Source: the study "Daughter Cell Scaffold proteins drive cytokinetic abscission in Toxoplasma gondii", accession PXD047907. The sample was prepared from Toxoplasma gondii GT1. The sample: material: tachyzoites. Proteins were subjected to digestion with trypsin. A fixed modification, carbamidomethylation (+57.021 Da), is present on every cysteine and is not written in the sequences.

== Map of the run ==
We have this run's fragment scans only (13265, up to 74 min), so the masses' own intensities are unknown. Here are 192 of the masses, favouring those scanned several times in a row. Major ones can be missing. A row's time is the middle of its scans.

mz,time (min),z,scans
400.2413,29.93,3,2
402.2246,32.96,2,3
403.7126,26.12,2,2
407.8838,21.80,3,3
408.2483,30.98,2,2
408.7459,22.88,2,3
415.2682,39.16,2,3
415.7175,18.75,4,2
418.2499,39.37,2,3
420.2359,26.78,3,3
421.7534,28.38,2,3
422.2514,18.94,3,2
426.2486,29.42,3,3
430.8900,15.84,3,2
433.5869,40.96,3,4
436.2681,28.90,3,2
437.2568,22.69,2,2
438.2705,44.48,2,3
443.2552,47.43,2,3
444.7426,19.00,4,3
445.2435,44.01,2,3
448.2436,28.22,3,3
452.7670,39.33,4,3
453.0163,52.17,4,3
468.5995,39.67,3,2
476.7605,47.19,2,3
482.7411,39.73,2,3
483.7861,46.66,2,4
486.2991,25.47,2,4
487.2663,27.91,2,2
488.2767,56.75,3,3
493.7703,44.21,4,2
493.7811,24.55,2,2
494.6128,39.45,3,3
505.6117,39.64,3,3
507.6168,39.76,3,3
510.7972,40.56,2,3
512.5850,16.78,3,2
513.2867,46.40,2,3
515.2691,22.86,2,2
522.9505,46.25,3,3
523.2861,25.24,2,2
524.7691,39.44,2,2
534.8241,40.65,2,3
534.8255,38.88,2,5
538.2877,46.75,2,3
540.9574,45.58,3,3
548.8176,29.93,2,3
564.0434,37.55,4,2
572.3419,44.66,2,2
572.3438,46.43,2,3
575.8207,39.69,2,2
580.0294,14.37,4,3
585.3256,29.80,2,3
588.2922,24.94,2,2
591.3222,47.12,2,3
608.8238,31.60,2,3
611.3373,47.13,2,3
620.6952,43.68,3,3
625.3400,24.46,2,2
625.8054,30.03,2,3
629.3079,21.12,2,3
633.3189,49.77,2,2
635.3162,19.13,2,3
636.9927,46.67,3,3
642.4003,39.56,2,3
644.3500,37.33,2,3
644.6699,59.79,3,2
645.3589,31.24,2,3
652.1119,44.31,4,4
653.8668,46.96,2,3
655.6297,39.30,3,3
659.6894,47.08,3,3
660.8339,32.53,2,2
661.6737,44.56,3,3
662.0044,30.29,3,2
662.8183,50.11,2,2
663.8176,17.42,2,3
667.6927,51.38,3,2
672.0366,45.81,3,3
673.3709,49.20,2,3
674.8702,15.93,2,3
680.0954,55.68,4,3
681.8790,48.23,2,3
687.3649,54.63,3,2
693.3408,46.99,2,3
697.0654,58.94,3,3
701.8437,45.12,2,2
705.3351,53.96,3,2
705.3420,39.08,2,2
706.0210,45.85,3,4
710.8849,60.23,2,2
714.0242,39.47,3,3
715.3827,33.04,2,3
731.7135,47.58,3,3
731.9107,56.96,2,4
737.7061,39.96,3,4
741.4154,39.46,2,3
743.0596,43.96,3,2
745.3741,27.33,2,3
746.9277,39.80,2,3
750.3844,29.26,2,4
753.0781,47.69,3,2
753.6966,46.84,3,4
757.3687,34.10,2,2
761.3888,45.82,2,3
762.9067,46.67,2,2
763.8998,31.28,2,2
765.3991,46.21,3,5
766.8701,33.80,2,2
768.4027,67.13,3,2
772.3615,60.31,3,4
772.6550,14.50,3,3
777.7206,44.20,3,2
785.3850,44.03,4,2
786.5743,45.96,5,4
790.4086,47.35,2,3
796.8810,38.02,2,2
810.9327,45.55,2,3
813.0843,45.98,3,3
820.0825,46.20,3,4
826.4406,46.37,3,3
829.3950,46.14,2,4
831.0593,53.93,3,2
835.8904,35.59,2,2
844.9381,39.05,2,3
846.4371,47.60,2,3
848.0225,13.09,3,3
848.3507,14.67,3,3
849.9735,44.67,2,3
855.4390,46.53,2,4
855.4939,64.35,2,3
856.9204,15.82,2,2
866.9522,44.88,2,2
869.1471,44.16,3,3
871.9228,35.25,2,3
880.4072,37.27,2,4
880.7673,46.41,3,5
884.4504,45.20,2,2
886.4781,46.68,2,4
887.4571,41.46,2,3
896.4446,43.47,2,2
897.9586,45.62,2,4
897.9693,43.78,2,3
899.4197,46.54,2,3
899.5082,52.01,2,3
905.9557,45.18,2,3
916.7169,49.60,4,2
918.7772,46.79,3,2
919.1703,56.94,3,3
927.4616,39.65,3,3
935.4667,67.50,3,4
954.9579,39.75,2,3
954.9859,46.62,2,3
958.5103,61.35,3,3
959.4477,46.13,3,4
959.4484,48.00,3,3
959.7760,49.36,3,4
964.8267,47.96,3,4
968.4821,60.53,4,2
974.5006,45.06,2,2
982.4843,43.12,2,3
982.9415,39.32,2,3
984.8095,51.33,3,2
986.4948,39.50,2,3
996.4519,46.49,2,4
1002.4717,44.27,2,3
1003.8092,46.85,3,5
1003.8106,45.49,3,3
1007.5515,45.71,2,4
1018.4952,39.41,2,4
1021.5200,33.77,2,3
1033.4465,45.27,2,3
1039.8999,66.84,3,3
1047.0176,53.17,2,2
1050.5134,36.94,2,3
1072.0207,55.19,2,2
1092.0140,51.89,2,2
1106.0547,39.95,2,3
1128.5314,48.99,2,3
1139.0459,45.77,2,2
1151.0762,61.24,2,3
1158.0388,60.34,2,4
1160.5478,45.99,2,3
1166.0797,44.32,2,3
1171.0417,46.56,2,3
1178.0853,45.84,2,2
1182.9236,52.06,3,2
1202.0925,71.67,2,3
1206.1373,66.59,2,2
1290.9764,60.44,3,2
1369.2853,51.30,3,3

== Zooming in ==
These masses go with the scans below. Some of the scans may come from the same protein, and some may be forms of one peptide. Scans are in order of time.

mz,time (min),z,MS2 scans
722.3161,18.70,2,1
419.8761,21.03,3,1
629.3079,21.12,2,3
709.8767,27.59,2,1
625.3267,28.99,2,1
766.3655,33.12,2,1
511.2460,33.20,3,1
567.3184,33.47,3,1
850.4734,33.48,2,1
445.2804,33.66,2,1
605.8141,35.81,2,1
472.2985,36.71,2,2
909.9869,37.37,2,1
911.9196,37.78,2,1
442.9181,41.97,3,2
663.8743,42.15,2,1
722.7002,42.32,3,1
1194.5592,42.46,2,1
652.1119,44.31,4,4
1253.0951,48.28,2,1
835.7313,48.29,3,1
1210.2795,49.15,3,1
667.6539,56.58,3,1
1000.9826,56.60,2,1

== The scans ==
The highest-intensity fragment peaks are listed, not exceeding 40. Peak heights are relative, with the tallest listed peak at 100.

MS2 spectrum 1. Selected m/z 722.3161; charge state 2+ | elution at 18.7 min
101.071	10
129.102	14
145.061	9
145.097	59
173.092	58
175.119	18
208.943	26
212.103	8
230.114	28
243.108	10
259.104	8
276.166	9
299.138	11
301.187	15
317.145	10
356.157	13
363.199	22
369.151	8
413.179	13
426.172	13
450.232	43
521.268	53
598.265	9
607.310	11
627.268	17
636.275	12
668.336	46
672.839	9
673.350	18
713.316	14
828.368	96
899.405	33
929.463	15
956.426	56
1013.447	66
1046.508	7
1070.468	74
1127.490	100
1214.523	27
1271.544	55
Assignments: 175.119 [y1 +R], 276.166 [y2 +T], 363.199 [y3 +S], 450.232 [y4 +S], 521.268 [y5 +A], 668.336 [y6 +F], 828.368 [y7 +C], 899.405 [y8 +A], 956.426 [y9 +G], 1013.447 [y10 +G], 1070.468 [y11 +G], 1127.490 [y12 +G], 1214.523 [y13 +S], 1271.544 [y14 +G], 636.275 [y14++], 173.092 [b2 +TA], 230.114 [b3 +G], 317.145 [b4 +S], 627.268 [y14-H2O++], 212.103 [b3-H2O], 299.138 [b4-H2O], 356.157 [b5-H2O], 413.179 [b6-H2O], 145.097 [a2], 713.316 [precursor-H2O++], 145.061 [int(GS)], 243.108 [int(GGGA)], 259.104 [int(GSGG)]
Possible identities:
  TAGSGGGGACFASSTR: 0.99
Source protein: DnaJ domain-containing protein (TGGT1_203380, S7UUY7)

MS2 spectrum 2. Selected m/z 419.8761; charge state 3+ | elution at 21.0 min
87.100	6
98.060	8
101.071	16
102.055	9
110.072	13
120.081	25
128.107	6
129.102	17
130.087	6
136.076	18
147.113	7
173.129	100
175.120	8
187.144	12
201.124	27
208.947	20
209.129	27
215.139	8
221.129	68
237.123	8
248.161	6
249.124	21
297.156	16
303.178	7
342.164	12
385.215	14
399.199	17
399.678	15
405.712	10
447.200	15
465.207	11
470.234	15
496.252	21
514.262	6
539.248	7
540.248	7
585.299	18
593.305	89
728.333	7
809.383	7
Assignments: 147.113 [y1 +K], 399.199 [y3 +HD], 496.252 [y4 +P], 593.305 [y5 +P], 297.156 [y5++], 809.383 [y7 +TD], 201.124 [b2 +TV], 129.102 [y1-H2O], 130.087 [y1-NH3], 173.129 [a2], 221.129 [int(TF-CO)], 249.124 [int(TF)], 447.200 [int(DPPH)], 110.072 [H immonium], 120.081 [F immonium]
Possible identities:
  TVTFTDPPHDK: 0.99
Source protein: Inhibitor of cysteine protease 1 (TGGT1_257380, S7UZE3)

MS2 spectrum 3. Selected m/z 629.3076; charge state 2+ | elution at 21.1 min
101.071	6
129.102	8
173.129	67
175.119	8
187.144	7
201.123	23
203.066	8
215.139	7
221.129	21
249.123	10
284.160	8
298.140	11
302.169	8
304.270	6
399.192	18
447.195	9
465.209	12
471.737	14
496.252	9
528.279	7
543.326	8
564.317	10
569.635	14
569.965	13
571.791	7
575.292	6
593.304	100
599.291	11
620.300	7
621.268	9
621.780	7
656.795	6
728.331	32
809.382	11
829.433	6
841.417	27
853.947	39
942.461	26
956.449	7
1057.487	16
The same neutral mass as scan 2, in a different charge state and at about the same time. Shared peaks include scan 2's b2, y3, y4, y5 and y7.
Assignments: 399.192 [y3 +HDK], 496.252 [y4 +P], 593.304 [y5 +P], 809.382 [y7 +TD], 956.449 [y8 +F], 1057.487 [y9 +T], 201.123 [b2 +TV], 302.169 [b3 +T], 129.102 [y1-H2O], 575.292 [y5-H2O], 284.160 [b3-H2O], 841.417 [b8-H2O], 173.129 [a2], 620.300 [precursor-H2O++], 221.129 [int(TF-CO)], 249.123 [int(TF)], 447.195 [int(DPPH)]
Possible identities:
  TVTFTDPPHDK: 0.99
Source protein: Inhibitor of cysteine protease 1 (TGGT1_257380, S7UZE3)

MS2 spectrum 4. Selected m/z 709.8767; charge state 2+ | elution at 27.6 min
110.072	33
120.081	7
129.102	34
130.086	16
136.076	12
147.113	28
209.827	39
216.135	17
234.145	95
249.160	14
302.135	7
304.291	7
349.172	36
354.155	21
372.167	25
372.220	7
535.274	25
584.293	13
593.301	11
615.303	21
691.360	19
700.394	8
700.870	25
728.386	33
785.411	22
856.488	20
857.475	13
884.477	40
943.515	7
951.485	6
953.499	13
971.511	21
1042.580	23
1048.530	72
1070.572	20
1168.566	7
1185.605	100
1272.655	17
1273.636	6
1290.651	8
Assignments: 147.113 [y1 +K], 234.145 [y2 +S], 349.172 [y3 +D], 535.274 [y5 +SV], 691.360 [y7 +GV], 615.303 [b5], 728.386 [b6 +L], 785.411 [b7 +G], 884.477 [b8 +V], 971.511 [b9 +S], 1070.572 [b10 +V], 1185.605 [b11 +D], 593.301 [b11++], 129.102 [y1-H2O], 130.086 [y1-NH3], 216.135 [y2-H2O], 953.499 [b9-H2O], 1168.566 [b11-NH3], 584.293 [b11-H2O++], 700.394 [a6], 856.488 [a8], 943.515 [a9], 1042.580 [a10], 700.870 [precursor-H2O++], 302.135 [int(SVD)]
Possible identities:
  RGCQLLGVSVDSK: 0.99
Source protein: Putative alkyl hydroperoxide reductase/ Thiol specific antioxidant/ Mal allergen (TGGT1_217890, A0A125YNG7)

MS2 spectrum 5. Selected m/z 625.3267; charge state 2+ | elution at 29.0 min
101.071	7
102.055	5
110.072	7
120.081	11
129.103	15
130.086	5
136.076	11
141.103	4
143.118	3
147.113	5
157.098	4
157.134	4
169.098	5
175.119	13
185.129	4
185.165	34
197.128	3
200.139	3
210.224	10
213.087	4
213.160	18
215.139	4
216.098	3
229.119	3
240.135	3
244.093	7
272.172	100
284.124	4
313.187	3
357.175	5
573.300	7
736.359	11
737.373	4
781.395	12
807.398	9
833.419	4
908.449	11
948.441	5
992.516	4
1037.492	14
Assignments: 175.119 [y1 +R], 272.172 [y2 +P], 573.300 [y5 +SVD], 736.359 [y6 +Y], 807.398 [y7 +A], 908.449 [y8 +T], 1037.492 [y9 +E], 213.160 [b2 +LV], 185.165 [a2], 213.087 [int(DP)], 229.119 [int(VE)], 102.055 [E immonium], 136.076 [Y immonium]
Possible identities:
  LVETAYSVDPR: 0.99
Source protein: DnaJ domain-containing protein (TGGT1_203380, S7UUY7)

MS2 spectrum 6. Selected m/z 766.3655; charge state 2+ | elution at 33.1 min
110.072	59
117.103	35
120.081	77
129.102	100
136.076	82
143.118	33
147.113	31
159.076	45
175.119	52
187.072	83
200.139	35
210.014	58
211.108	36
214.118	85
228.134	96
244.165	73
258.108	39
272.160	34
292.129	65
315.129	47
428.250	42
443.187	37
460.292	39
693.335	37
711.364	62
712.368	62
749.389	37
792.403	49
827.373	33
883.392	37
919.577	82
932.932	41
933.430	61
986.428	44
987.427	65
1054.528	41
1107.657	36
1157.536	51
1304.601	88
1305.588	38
Assignments: 443.187 [y4], 693.335 [y6 +HI], 792.403 [y7 +V], 1054.528 [y9 +YV], 187.072 [b2 +DA], 258.108 [b3 +A], 315.129 [b4 +G], 159.076 [a2], 292.129 [int(AGY)], 110.072 [H immonium], 136.076 [Y immonium]
Possible identities:
  DAAGYYVVHIHATD: 0.95
  VQFGICDGPEPSPK selected as M+1: 0.05
The evidence is split between these peptides.
Source protein: Inhibitor of cysteine protease 1 (TGGT1_257380, S7UZE3)

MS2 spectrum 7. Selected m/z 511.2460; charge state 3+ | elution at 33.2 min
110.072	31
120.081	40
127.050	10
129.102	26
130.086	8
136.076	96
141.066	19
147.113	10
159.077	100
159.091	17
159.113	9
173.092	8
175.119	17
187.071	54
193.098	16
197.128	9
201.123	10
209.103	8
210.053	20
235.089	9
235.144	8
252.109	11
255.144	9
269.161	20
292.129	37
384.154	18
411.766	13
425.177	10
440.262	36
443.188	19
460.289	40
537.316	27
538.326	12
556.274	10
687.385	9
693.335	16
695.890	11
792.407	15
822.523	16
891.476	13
Same neutral mass as scan 6, at another charge and at about the same time. Shared peaks include scan 6's b2, y4, y6 and y7.
Assignments: 235.089 [y2 +TD], 443.188 [y4 +HA], 556.274 [y5 +I], 693.335 [y6 +H], 792.407 [y7 +V], 891.476 [y8 +V], 187.071 [b2 +DA], 425.177 [y4-H2O], 159.077 [a2], 173.092 [int(AT)], 209.103 [int(HA)], 292.129 [int(AGY)], 384.154 [int(GYY)], 110.072 [H immonium], 136.076 [Y immonium]
Possible identities:
  DAAGYYVVHIHATD: 0.99
Source protein: Inhibitor of cysteine protease 1 (TGGT1_257380, S7UZE3)

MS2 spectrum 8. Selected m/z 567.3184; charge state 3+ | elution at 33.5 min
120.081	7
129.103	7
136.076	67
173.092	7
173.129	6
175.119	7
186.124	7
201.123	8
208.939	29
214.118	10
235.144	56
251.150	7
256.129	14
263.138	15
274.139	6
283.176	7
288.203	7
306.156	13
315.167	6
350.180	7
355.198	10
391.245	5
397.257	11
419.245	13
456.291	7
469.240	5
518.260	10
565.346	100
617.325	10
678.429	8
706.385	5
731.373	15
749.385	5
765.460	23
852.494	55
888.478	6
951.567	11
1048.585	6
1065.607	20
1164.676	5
Assignments: 397.257 [y3 +HLK], 565.346 [y5 +PA], 283.176 [y5++], 678.429 [y6 +I], 765.460 [y7 +S], 852.494 [y8 +S], 951.567 [y9 +V], 1065.607 [y10 +N], 1164.676 [y11 +V], 263.138 [b2 +VY], 749.385 [b7], 129.103 [y1-H2O], 1048.585 [y10-NH3], 518.260 [b5-H2O], 617.325 [b6-H2O], 731.373 [b7-H2O], 235.144 [a2], 173.092 [int(TA)], 173.129 [int(TV-CO)], 186.124 [int(VN-CO)], 201.123 [int(TV)], 214.118 [int(VN)], 251.150 [int(HL)], 256.129 [int(TAT-H2O)], 274.139 [int(TAT)], 306.156 [int(PAH)], 315.167 [int(TVN)], 136.076 [Y immonium]
Possible identities:
  VYTATVNVSSIPAHLK: 0.99
Source protein: Inhibitor of cysteine protease 1 (TGGT1_257380, S7UZE3)

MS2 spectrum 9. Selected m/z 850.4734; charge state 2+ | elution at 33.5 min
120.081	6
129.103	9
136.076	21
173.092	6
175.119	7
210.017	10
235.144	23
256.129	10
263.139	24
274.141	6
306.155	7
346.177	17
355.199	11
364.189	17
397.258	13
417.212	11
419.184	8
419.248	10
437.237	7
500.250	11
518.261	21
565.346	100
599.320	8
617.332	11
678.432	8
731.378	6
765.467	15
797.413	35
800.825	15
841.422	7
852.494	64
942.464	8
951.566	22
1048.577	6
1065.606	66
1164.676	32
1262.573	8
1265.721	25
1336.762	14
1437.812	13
Same neutral mass as scan 8, in a different charge state and at about the same time. Shared peaks include that scan's y3, y5, y6, y7, y8, y9, y10 and y11.
Assignments: 397.258 [y3 +HLK], 565.346 [y5 +PA], 678.432 [y6 +I], 765.467 [y7 +S], 852.494 [y8 +S], 951.566 [y9 +V], 1065.606 [y10 +N], 1164.676 [y11 +V], 1265.721 [y12 +T], 1336.762 [y13 +A], 1437.812 [y14 +T], 263.139 [b2 +VY], 364.189 [b3 +T], 129.103 [y1-H2O], 1048.577 [y10-NH3], 346.177 [b3-H2O], 417.212 [b4-H2O], 518.261 [b5-H2O], 617.332 [b6-H2O], 731.378 [b7-H2O], 235.144 [a2], 173.092 [int(TA)], 256.129 [int(TAT-H2O)], 274.141 [int(TAT)], 306.155 [int(PAH)], 136.076 [Y immonium]
Possible identities:
  VYTATVNVSSIPAHLK: 0.99
Source protein: Inhibitor of cysteine protease 1 (TGGT1_257380, S7UZE3)

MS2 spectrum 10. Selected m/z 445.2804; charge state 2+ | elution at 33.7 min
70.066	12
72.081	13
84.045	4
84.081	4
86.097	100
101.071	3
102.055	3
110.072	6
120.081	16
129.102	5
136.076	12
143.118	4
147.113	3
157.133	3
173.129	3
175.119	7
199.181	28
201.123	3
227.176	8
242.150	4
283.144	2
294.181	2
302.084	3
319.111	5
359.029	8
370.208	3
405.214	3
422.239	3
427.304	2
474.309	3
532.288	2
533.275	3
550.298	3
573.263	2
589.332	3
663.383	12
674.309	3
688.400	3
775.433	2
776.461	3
Assignments: 147.113 [y1 +K], 294.181 [y2 +F], 422.239 [y3 +Q], 550.298 [y4 +Q], 663.383 [y5 +L], 776.461 [y6 +L], 227.176 [b2 +LL], 129.102 [y1-H2O], 405.214 [y3-NH3], 532.288 [y4-H2O], 533.275 [y4-NH3], 199.181 [a2], 242.150 [int(LQ)], 370.208 [int(LQQ)], 84.045 [Q-NH3 immonium], 84.081 [K-NH3 immonium], 86.097 [L/I immonium], 101.071 [Q immonium], 120.081 [F immonium]
Possible identities:
  LLLQQFK: 0.99
Source protein: Pyruvate dehydrogenase complex subunit PDH-E3I (TGGT1_305980, S7UIE0)

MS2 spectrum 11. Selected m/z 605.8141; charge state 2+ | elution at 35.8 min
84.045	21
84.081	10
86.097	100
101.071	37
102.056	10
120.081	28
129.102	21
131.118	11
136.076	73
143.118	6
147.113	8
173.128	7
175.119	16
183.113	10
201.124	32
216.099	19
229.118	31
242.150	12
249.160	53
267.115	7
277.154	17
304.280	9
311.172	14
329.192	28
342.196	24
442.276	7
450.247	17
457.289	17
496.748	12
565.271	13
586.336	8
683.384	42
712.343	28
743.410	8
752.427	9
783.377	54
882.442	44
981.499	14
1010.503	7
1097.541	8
Assignments: 175.119 [y1 +R], 450.247 [y3 +QF], 565.271 [y4 +D], 712.343 [y5 +F], 783.377 [y6 +A], 882.442 [y7 +V], 1010.503 [y8 +Q], 1097.541 [y9 +S], 201.124 [b2 +IS], 496.748 [y8-H2O++], 183.113 [b2-H2O], 311.172 [b3-H2O], 173.128 [a2], 216.099 [int(SQ)], 84.045 [Q-NH3 immonium], 86.097 [L/I immonium], 101.071 [Q immonium], 120.081 [F immonium]
Possible identities:
  ISQVAFDQFR: 0.99
Source protein: DnaJ domain-containing protein (TGGT1_203380, S7UUY7)

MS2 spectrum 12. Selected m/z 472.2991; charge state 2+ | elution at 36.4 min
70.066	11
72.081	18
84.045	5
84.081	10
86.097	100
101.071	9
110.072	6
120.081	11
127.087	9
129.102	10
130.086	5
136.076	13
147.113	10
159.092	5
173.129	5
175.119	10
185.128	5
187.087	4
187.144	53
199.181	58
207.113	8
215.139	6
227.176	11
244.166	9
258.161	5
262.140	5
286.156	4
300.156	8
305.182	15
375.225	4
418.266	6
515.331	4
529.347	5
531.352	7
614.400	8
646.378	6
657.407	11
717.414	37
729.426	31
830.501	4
Assignments: 147.113 [y1 +K], 305.182 [y3 +GT], 418.266 [y4 +I], 531.352 [y5 +L], 646.378 [y6 +D], 717.414 [y7 +A], 830.501 [y8 +I], 227.176 [b2 +LI], 129.102 [y1-H2O], 130.086 [y1-NH3], 199.181 [a2], 185.128 [int(IA)], 300.156 [int(IAD)], 84.081 [K-NH3 immonium], 86.097 [L/I immonium]
Possible identities:
  LIADLIGTK: 0.90
Source protein: DnaJ domain-containing protein (TGGT1_203380, S7UUY7)

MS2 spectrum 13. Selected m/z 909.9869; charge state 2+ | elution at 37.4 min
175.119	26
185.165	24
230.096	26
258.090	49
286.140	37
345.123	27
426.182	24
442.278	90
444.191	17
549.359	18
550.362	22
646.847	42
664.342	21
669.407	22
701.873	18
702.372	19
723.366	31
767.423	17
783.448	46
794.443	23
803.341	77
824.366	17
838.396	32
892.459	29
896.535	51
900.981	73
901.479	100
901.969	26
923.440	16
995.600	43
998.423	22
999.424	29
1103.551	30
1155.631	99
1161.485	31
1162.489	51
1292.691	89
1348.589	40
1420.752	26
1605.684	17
Assignments: 175.119 [y1 +R], 442.278 [y4 +PLG], 669.407 [y6 +NL], 783.448 [y7 +N], 896.535 [y8 +I], 995.600 [y9 +V], 1155.631 [y10 +C], 1292.691 [y11 +H], 646.847 [y11++], 1420.752 [y12 +Q], 767.423 [y13++ +L], 286.140 [b3 +EGV], 664.342 [b6 +LQH], 824.366 [b7 +C], 923.440 [b8 +V], 702.372 [y12-NH3++], 900.981 [precursor-H2O++], 901.479 [precursor-NH3++]
Possible identities:
  EGVLQHCVINNLPLGR: 0.99
Source protein: Putative alkyl hydroperoxide reductase/ Thiol specific antioxidant/ Mal allergen (TGGT1_217890, A0A125YNG7)

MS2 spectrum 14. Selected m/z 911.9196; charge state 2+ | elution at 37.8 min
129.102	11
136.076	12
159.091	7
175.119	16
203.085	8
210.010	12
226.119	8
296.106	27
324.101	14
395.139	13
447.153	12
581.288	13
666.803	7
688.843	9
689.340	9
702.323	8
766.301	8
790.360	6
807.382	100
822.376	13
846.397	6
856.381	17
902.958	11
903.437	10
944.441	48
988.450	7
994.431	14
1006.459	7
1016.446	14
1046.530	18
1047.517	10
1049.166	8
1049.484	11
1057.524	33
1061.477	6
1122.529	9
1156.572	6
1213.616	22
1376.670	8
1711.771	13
Assignments: 175.119 [y1 +R], 581.288 [y5], 807.382 [y7 +PE], 944.441 [y8 +H], 1057.524 [y9 +L], 1213.616 [y11 +GV], 1376.670 [y12 +Y], 688.843 [y12++], 846.397 [y15++ +AED], 203.085 [b2 +MA], 447.153 [b4 +ED], 766.301 [b7 +YGV], 1016.446 [b9 +LH], 790.360 [y7-NH3], 988.450 [a9], 136.076 [Y immonium], 689.340 [y12++ isotope]
Possible identities:
  MAEDYGVLHPEGMAFR: 0.99
Source protein: Putative alkyl hydroperoxide reductase/ Thiol specific antioxidant/ Mal allergen (TGGT1_217890, A0A125YNG7)

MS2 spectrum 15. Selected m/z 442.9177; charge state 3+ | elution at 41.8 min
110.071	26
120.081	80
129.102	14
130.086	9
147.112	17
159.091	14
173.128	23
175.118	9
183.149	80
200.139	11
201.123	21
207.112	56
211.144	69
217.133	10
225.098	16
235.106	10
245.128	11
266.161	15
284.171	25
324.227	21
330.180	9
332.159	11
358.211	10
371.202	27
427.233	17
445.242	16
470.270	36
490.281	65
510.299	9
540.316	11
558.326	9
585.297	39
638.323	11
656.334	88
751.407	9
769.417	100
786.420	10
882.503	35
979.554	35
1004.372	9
Assignments: 147.112 [y1 +K], 284.171 [y2 +H], 371.202 [y3 +S], 470.270 [y4 +V], 585.297 [y5 +D], 656.334 [y6 +A], 769.417 [y7 +L], 882.503 [y8 +L], 979.554 [y9 +P], 490.281 [y9++], 201.123 [b2 +IS], 445.242 [b4 +FP], 558.326 [b5 +L], 129.102 [y1-H2O], 130.086 [y1-NH3], 266.161 [y2-H2O], 638.323 [y6-H2O], 751.407 [y7-H2O], 330.180 [b3-H2O], 427.233 [b4-H2O], 540.316 [b5-H2O], 173.128 [a2], 183.149 [int(PL-CO)], 207.112 [int(SF-CO)], 211.144 [int(PL)], 217.133 [int(FP-CO)], 225.098 [int(SH)], 235.106 [int(SF)], 245.128 [int(FP)], 324.227 [int(PLL)], 332.159 [int(SFP)], 358.211 [int(FPL)], 110.071 [H immonium], 120.081 [F immonium]
Possible identities:
  ISFPLLADVSHK: 0.99
Source protein: Putative alkyl hydroperoxide reductase/ Thiol specific antioxidant/ Mal allergen (TGGT1_217890, A0A125YNG7)

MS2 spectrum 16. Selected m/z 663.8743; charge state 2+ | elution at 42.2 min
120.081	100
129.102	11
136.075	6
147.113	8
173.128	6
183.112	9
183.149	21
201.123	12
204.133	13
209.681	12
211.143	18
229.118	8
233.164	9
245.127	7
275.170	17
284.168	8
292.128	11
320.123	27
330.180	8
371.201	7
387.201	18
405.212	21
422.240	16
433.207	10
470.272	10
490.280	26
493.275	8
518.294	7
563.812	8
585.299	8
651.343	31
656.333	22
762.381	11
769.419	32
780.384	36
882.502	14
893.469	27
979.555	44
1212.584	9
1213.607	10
The same neutral mass as scan 15, at another charge and at about the same time. Shared peaks include scan 15's y3, y4, y5, y6, y7, y8, y9 and y9++.
Assignments: 147.113 [y1 +K], 284.168 [y2 +H], 371.201 [y3 +S], 470.272 [y4 +V], 585.299 [y5 +D], 656.333 [y6 +A], 769.419 [y7 +L], 882.502 [y8 +L], 979.555 [y9 +P], 490.280 [y9++], 563.812 [y10++ +F], 201.123 [b2 +IS], 129.102 [y1-H2O], 183.112 [b2-H2O], 330.180 [b3-H2O], 173.128 [a2], 183.149 [int(PL-CO)], 211.143 [int(PL)], 245.127 [int(FP)], 120.081 [F immonium]
Possible identities:
  ISFPLLADVSHK: 0.99
Source protein: Putative alkyl hydroperoxide reductase/ Thiol specific antioxidant/ Mal allergen (TGGT1_217890, A0A125YNG7)

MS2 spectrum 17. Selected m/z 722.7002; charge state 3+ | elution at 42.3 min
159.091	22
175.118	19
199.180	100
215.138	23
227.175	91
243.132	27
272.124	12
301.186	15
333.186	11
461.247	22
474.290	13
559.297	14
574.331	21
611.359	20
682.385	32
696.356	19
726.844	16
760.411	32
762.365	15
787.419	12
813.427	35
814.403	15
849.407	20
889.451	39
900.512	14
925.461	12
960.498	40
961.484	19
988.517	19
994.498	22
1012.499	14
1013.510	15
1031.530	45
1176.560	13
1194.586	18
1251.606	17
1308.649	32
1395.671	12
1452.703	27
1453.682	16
Assignments: 474.290 [y4], 611.359 [y5 +H], 682.385 [y6 +A], 813.427 [y7 +M], 960.498 [y8 +F], 1031.530 [y9 +A], 1194.586 [y10 +Y], 1251.606 [y11 +G], 1308.649 [y12 +G], 1395.671 [y13 +S], 1452.703 [y14 +G], 726.844 [y14++], 762.365 [y15++ +A], 849.407 [y17++ +SS], 227.175 [b2 +LL], 333.186 [y6-NH3++], 1013.510 [y9-H2O], 199.180 [a2], 215.138 [int(IE-CO)], 243.132 [int(IE)]
Possible identities:
  LLIESSAGSGGYAFMAHDVLK: 0.99
Source protein: Inhibitor of cysteine protease 1 (TGGT1_257380, S7UZE3)

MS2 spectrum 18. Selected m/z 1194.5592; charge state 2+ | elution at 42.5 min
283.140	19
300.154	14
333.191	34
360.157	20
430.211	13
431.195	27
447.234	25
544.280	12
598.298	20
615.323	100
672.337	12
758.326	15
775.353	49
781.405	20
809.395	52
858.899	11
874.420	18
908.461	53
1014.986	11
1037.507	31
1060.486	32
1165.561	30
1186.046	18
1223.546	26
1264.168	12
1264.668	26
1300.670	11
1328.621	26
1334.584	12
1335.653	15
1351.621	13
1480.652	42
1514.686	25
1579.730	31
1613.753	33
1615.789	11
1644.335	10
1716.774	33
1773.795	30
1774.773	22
Assignments: 333.191 [y2 +WK], 447.234 [y3 +N], 615.323 [y5 +PA], 775.353 [y6 +C], 874.420 [y7 +V], 1060.486 [y9 +GE], 1223.546 [y10 +Y], 1351.621 [y11 +Q], 1480.652 [y12 +E], 1579.730 [y13 +V], 1716.774 [y14 +H], 858.899 [y14++], 1014.986 [y17++ +ALQ], 360.157 [b3 +MLD], 431.195 [b4 +A], 544.280 [b5 +L], 672.337 [b6 +Q], 809.395 [b7 +H], 908.461 [b8 +V], 1037.507 [b9 +E], 1165.561 [b10 +Q], 1328.621 [b11 +Y], 1514.686 [b13 +GE], 1613.753 [b14 +V], 1773.795 [b15 +C], 430.211 [y3-NH3], 598.298 [y5-NH3], 758.326 [y6-NH3], 1334.584 [y11-NH3], 781.405 [a7], 1186.046 [precursor-NH3++], 283.140 [int(PAN)], 300.154 [int(LDA)]
Possible identities:
  MLDALQHVEQYGEVCPANWK: 0.99
Source protein: Putative alkyl hydroperoxide reductase/ Thiol specific antioxidant/ Mal allergen (TGGT1_217890, A0A125YNG7)

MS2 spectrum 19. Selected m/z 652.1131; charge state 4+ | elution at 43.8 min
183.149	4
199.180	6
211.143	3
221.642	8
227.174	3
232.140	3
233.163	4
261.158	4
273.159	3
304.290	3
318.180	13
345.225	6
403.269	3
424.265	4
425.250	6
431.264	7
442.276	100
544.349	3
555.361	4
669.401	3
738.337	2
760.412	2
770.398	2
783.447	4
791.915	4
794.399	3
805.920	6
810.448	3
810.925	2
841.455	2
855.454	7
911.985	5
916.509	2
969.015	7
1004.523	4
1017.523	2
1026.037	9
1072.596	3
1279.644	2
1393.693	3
Relative to scan 13, this peptide measures about 786.46 Da heavier. Recurring here: that scan's y4, y6 and y7. Moved by the same mass: that scan's b3 to 1072.596 (b10 here).
Assignments: 232.140 [y2 +GR], 345.225 [y3 +L], 442.276 [y4 +P], 221.642 [y4++], 555.361 [y5 +L], 669.401 [y6 +N], 783.447 [y7 +N], 318.180 [b3 +GLF], 431.264 [b4 +L], 544.349 [b5 +I], 916.509 [b8 +DKE], 1072.596 [b10 +GV], 805.920 [b14++], 855.454 [b15++ +V], 911.985 [b16++ +I], 969.015 [b17++ +N], 1026.037 [b18++ +N], 424.265 [y4-H2O], 425.250 [y4-NH3], 1017.523 [b18-NH3++], 403.269 [a4], 183.149 [int(LP-CO)], 199.180 [int(LI-CO)], 211.143 [int(LP)], 227.174 [int(LI)], 233.163 [int(LF-CO)], 261.158 [int(LF)]
Possible identities:
  GLFLIDKEGVLQHCVINNLPLGR: 0.99
Source protein: Putative alkyl hydroperoxide reductase/ Thiol specific antioxidant/ Mal allergen (TGGT1_217890, A0A125YNG7)

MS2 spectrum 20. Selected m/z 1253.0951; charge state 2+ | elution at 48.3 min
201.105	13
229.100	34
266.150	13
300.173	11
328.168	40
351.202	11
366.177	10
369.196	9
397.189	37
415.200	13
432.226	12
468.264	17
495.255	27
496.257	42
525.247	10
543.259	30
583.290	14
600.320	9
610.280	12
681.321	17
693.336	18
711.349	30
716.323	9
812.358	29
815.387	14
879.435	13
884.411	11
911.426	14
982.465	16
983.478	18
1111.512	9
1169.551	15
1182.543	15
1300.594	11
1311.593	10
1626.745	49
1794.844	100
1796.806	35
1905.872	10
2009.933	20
Assignments: 351.202 [y3 +FGK], 495.255 [y5 +GS], 610.280 [y6 +D], 681.321 [y7 +A], 812.358 [y8 +M], 911.426 [y9 +V], 982.465 [y10 +A], 1111.512 [y11 +E], 1182.543 [y12 +A], 1311.593 [y13 +E], 1626.745 [y16 +PAF], 1794.844 [y18 +PA], 2009.933 [y20 +SQ], 266.150 [b3 +PAP], 397.189 [b4 +M], 496.257 [b5 +V], 583.290 [b6 +S], 711.349 [b7 +Q], 879.435 [b9 +PA], 1905.872 [y19-NH3], 693.336 [b7-H2O], 369.196 [a4], 468.264 [a5], 201.105 [int(PM-CO)], 229.100 [int(PM)], 328.168 [int(PMV)], 415.200 [int(PMVS)], 543.259 [int(PMVSQ)]
Possible identities:
  PAPMVSQPAPAFEAEAVMADGSFGK: 0.99
Source protein: Putative alkyl hydroperoxide reductase/ Thiol specific antioxidant/ Mal allergen (TGGT1_217890, A0A125YNG7)

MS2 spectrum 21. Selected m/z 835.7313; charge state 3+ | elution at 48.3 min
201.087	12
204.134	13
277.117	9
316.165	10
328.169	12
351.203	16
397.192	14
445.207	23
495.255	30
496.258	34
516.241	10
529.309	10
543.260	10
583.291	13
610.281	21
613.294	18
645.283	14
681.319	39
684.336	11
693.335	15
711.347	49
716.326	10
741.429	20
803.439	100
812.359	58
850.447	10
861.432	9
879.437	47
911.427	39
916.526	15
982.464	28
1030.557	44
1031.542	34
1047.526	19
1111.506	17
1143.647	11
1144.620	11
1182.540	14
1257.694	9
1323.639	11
The same neutral mass as scan 20, at another charge and at about the same time. The peaks in common include that scan's y5, y6, y7, y8, y9, y10, y11 and y12.
Assignments: 204.134 [y2 +GK], 351.203 [y3 +F], 495.255 [y5 +GS], 610.281 [y6 +D], 681.319 [y7 +A], 812.359 [y8 +M], 911.427 [y9 +V], 982.464 [y10 +A], 1111.506 [y11 +E], 1182.540 [y12 +A], 397.192 [b4], 496.258 [b5 +V], 583.291 [b6 +S], 711.347 [b7 +Q], 879.437 [b9 +PA], 1047.526 [b11 +PA], 1323.639 [b13 +FE], 693.335 [b7-H2O], 861.432 [b9-H2O], 201.087 [int(EA)], 277.117 [int(FE)], 316.165 [int(PAF)], 328.169 [int(PMV)], 445.207 [int(PAFE)], 516.241 [int(PAFEA)], 543.260 [int(PMVSQ)], 613.294 [int(PAPAFE)], 645.283 [int(PAFEAE)]
Possible identities:
  PAPMVSQPAPAFEAEAVMADGSFGK: 0.99
Source protein: Putative alkyl hydroperoxide reductase/ Thiol specific antioxidant/ Mal allergen (TGGT1_217890, A0A125YNG7)
Likely co-fragmented peptide: AVIENINLPPSLFSR (2+), giving 803.439 [y7], 916.526 [y8], 1143.647 [y10], 1257.694 [y11]

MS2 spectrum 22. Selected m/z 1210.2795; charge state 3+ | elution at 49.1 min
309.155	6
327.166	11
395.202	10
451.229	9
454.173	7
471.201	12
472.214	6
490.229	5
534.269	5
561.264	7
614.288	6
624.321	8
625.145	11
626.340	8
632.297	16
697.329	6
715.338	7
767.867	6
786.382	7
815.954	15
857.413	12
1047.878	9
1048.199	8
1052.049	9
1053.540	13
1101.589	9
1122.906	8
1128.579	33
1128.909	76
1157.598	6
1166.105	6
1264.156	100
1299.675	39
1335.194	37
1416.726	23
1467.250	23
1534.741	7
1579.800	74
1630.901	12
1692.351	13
Assignments: 626.340 [y5], 1630.901 [y14], 815.954 [y14++], 1052.049 [y19++], 1101.589 [y20++ +V], 1166.105 [y21++ +E], 1264.156 [y23++ +PV], 1299.675 [y24++ +A], 1335.194 [y25++ +A], 1416.726 [y26++ +Y], 1467.250 [y27++ +T], 1579.800 [y29++ +PQ], 1692.351 [y32++ +PGA], 1128.579 [y32+++], 471.201 [b5], 1157.598 [y21-NH3++], 454.173 [b5-NH3], 309.155 [int(PQT-H2O)], 327.166 [int(PQT)], 451.229 [int(PGAPQ)], 490.229 [int(PQTY)], 561.264 [int(PQTYA)], 632.297 [int(PQTYAA)], 1128.909 [y32+++ isotope]
Possible identities:
  NMPGAPQTYAAPVEVTQAGDYTVIVSSVRPWAPR: 0.90
Source protein: Inhibitor of cysteine protease 1 (TGGT1_257380, S7UZE3)

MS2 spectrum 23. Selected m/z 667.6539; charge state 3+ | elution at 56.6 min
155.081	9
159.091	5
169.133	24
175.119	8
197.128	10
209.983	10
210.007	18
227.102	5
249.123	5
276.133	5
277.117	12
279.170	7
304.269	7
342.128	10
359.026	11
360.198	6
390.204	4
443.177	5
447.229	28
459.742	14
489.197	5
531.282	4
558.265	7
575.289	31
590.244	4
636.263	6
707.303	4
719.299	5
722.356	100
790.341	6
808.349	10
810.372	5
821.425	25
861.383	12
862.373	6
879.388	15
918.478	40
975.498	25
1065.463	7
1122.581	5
Assignments: 175.119 [y1 +R], 360.198 [y3 +NA], 447.229 [y4 +S], 575.289 [y5 +Q], 722.356 [y6 +F], 821.425 [y7 +V], 918.478 [y8 +P], 459.742 [y8++], 975.498 [y9 +G], 443.177 [b4], 590.244 [b5 +F], 808.349 [b7 +FA], 879.388 [b8 +A], 558.265 [y5-NH3], 719.299 [b6-H2O], 790.341 [b7-H2O], 861.383 [b8-H2O], 1065.463 [b10-H2O], 155.081 [int(GP)], 169.133 [int(PV-CO)], 197.128 [int(PV)], 227.102 [int(PE)], 276.133 [int(FQ)], 342.128 [int(PED)], 489.197 [int(PEDF)], 636.263 [int(PEDFF)], 707.303 [int(PEDFFA)]
Possible identities:
  TPEDFFAAFGPVFQSNAR: 0.99
Source protein: DnaJ domain-containing protein (TGGT1_203380, S7UUY7)

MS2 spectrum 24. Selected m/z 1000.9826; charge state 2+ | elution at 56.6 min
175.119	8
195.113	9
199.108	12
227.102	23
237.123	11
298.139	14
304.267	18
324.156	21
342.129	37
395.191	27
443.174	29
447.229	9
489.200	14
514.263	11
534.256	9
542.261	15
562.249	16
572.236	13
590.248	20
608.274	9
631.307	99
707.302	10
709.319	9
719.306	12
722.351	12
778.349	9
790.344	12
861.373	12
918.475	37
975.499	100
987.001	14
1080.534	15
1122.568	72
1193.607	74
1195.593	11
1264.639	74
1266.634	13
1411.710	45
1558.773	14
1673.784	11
Same neutral mass as scan 23, at another charge and at about the same time. Recurring here: that scan's b4, b5, y1, y4, y6, y8 and y9.
Assignments: 175.119 [y1 +R], 447.229 [y4 +SNA], 722.351 [y6 +FQ], 918.475 [y8 +PV], 975.499 [y9 +G], 1122.568 [y10 +F], 1193.607 [y11 +A], 1264.639 [y12 +A], 1411.710 [y13 +F], 1558.773 [y14 +F], 1673.784 [y15 +D], 199.108 [b2 +TP], 443.174 [b4 +ED], 590.248 [b5 +F], 572.236 [b5-H2O], 719.306 [b6-H2O], 790.344 [b7-H2O], 861.373 [b8-H2O], 562.249 [a5], 227.102 [int(PE)], 342.129 [int(PED)], 489.200 [int(PEDF)], 707.302 [int(PEDFFA)]
Possible identities:
  TPEDFFAAFGPVFQSNAR: 0.99
Source protein: DnaJ domain-containing protein (TGGT1_203380, S7UUY7)

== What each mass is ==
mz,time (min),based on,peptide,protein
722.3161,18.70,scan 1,TAGSGGGGACFASSTR,DnaJ domain-containing protein (S7UUY7)
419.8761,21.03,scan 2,TVTFTDPPHDK,Inhibitor of cysteine protease 1 (S7UZE3)
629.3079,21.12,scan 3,TVTFTDPPHDK,Inhibitor of cysteine protease 1 (S7UZE3)
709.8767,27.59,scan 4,RGCQLLGVSVDSK,Putative alkyl hydroperoxide reductase/ Thiol specific antioxidant/ Mal allergen (A0A125YNG7)
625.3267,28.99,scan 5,LVETAYSVDPR,DnaJ domain-containing protein (S7UUY7)
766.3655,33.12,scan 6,DAAGYYVVHIHATD,Inhibitor of cysteine protease 1 (S7UZE3)
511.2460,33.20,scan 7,DAAGYYVVHIHATD,Inhibitor of cysteine protease 1 (S7UZE3)
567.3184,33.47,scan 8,VYTATVNVSSIPAHLK,Inhibitor of cysteine protease 1 (S7UZE3)
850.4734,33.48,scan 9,VYTATVNVSSIPAHLK,Inhibitor of cysteine protease 1 (S7UZE3)
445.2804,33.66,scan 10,LLLQQFK,Pyruvate dehydrogenase complex subunit PDH-E3I (S7UIE0)
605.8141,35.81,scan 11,ISQVAFDQFR,DnaJ domain-containing protein (S7UUY7)
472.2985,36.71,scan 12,LIADLIGTK,DnaJ domain-containing protein (S7UUY7)
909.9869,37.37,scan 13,EGVLQHCVINNLPLGR,Putative alkyl hydroperoxide reductase/ Thiol specific antioxidant/ Mal allergen (A0A125YNG7)
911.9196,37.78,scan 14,MAEDYGVLHPEGMAFR,Putative alkyl hydroperoxide reductase/ Thiol specific antioxidant/ Mal allergen (A0A125YNG7)
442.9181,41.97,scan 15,ISFPLLADVSHK,Putative alkyl hydroperoxide reductase/ Thiol specific antioxidant/ Mal allergen (A0A125YNG7)
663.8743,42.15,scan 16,ISFPLLADVSHK,Putative alkyl hydroperoxide reductase/ Thiol specific antioxidant/ Mal allergen (A0A125YNG7)
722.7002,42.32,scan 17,LLIESSAGSGGYAFMAHDVLK,Inhibitor of cysteine protease 1 (S7UZE3)
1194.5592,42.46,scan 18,MLDALQHVEQYGEVCPANWK,Putative alkyl hydroperoxide reductase/ Thiol specific antioxidant/ Mal allergen (A0A125YNG7)
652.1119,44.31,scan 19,GLFLIDKEGVLQHCVINNLPLGR,Putative alkyl hydroperoxide reductase/ Thiol specific antioxidant/ Mal allergen (A0A125YNG7)
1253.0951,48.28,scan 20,PAPMVSQPAPAFEAEAVMADGSFGK,Putative alkyl hydroperoxide reductase/ Thiol specific antioxidant/ Mal allergen (A0A125YNG7)
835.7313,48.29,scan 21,PAPMVSQPAPAFEAEAVMADGSFGK,Putative alkyl hydroperoxide reductase/ Thiol specific antioxidant/ Mal allergen (A0A125YNG7)
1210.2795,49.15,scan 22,NMPGAPQTYAAPVEVTQAGDYTVIVSSVRPWAPR,Inhibitor of cysteine protease 1 (S7UZE3)
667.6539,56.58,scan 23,TPEDFFAAFGPVFQSNAR,DnaJ domain-containing protein (S7UUY7)
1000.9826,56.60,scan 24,TPEDFFAAFGPVFQSNAR,DnaJ domain-containing protein (S7UUY7)

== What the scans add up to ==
- Scans 1, 5, 11, 12, 23 and 24: 5 peptides of DnaJ domain-containing protein (TGGT1_203380, S7UUY7). These scans cover residues 104-119, 245-262, 340-350, 572-580 and 605-614 of its 714 residues.
- Scans 2, 3, 6, 7, 8, 9, 17 and 22: 5 peptides of Inhibitor of cysteine protease 1 (TGGT1_257380, S7UZE3). These scans cover residues 81-128 and 171-218 of its 218 residues.
- Scans 4, 13, 14, 15, 16, 18, 19, 20 and 21: 7 peptides of Putative alkyl hydroperoxide reductase/ Thiol specific antioxidant/ Mal allergen (TGGT1_217890, A0A125YNG7). These scans cover residues 2-26, 68-80, 99-149 and 157-176 of its 196 residues.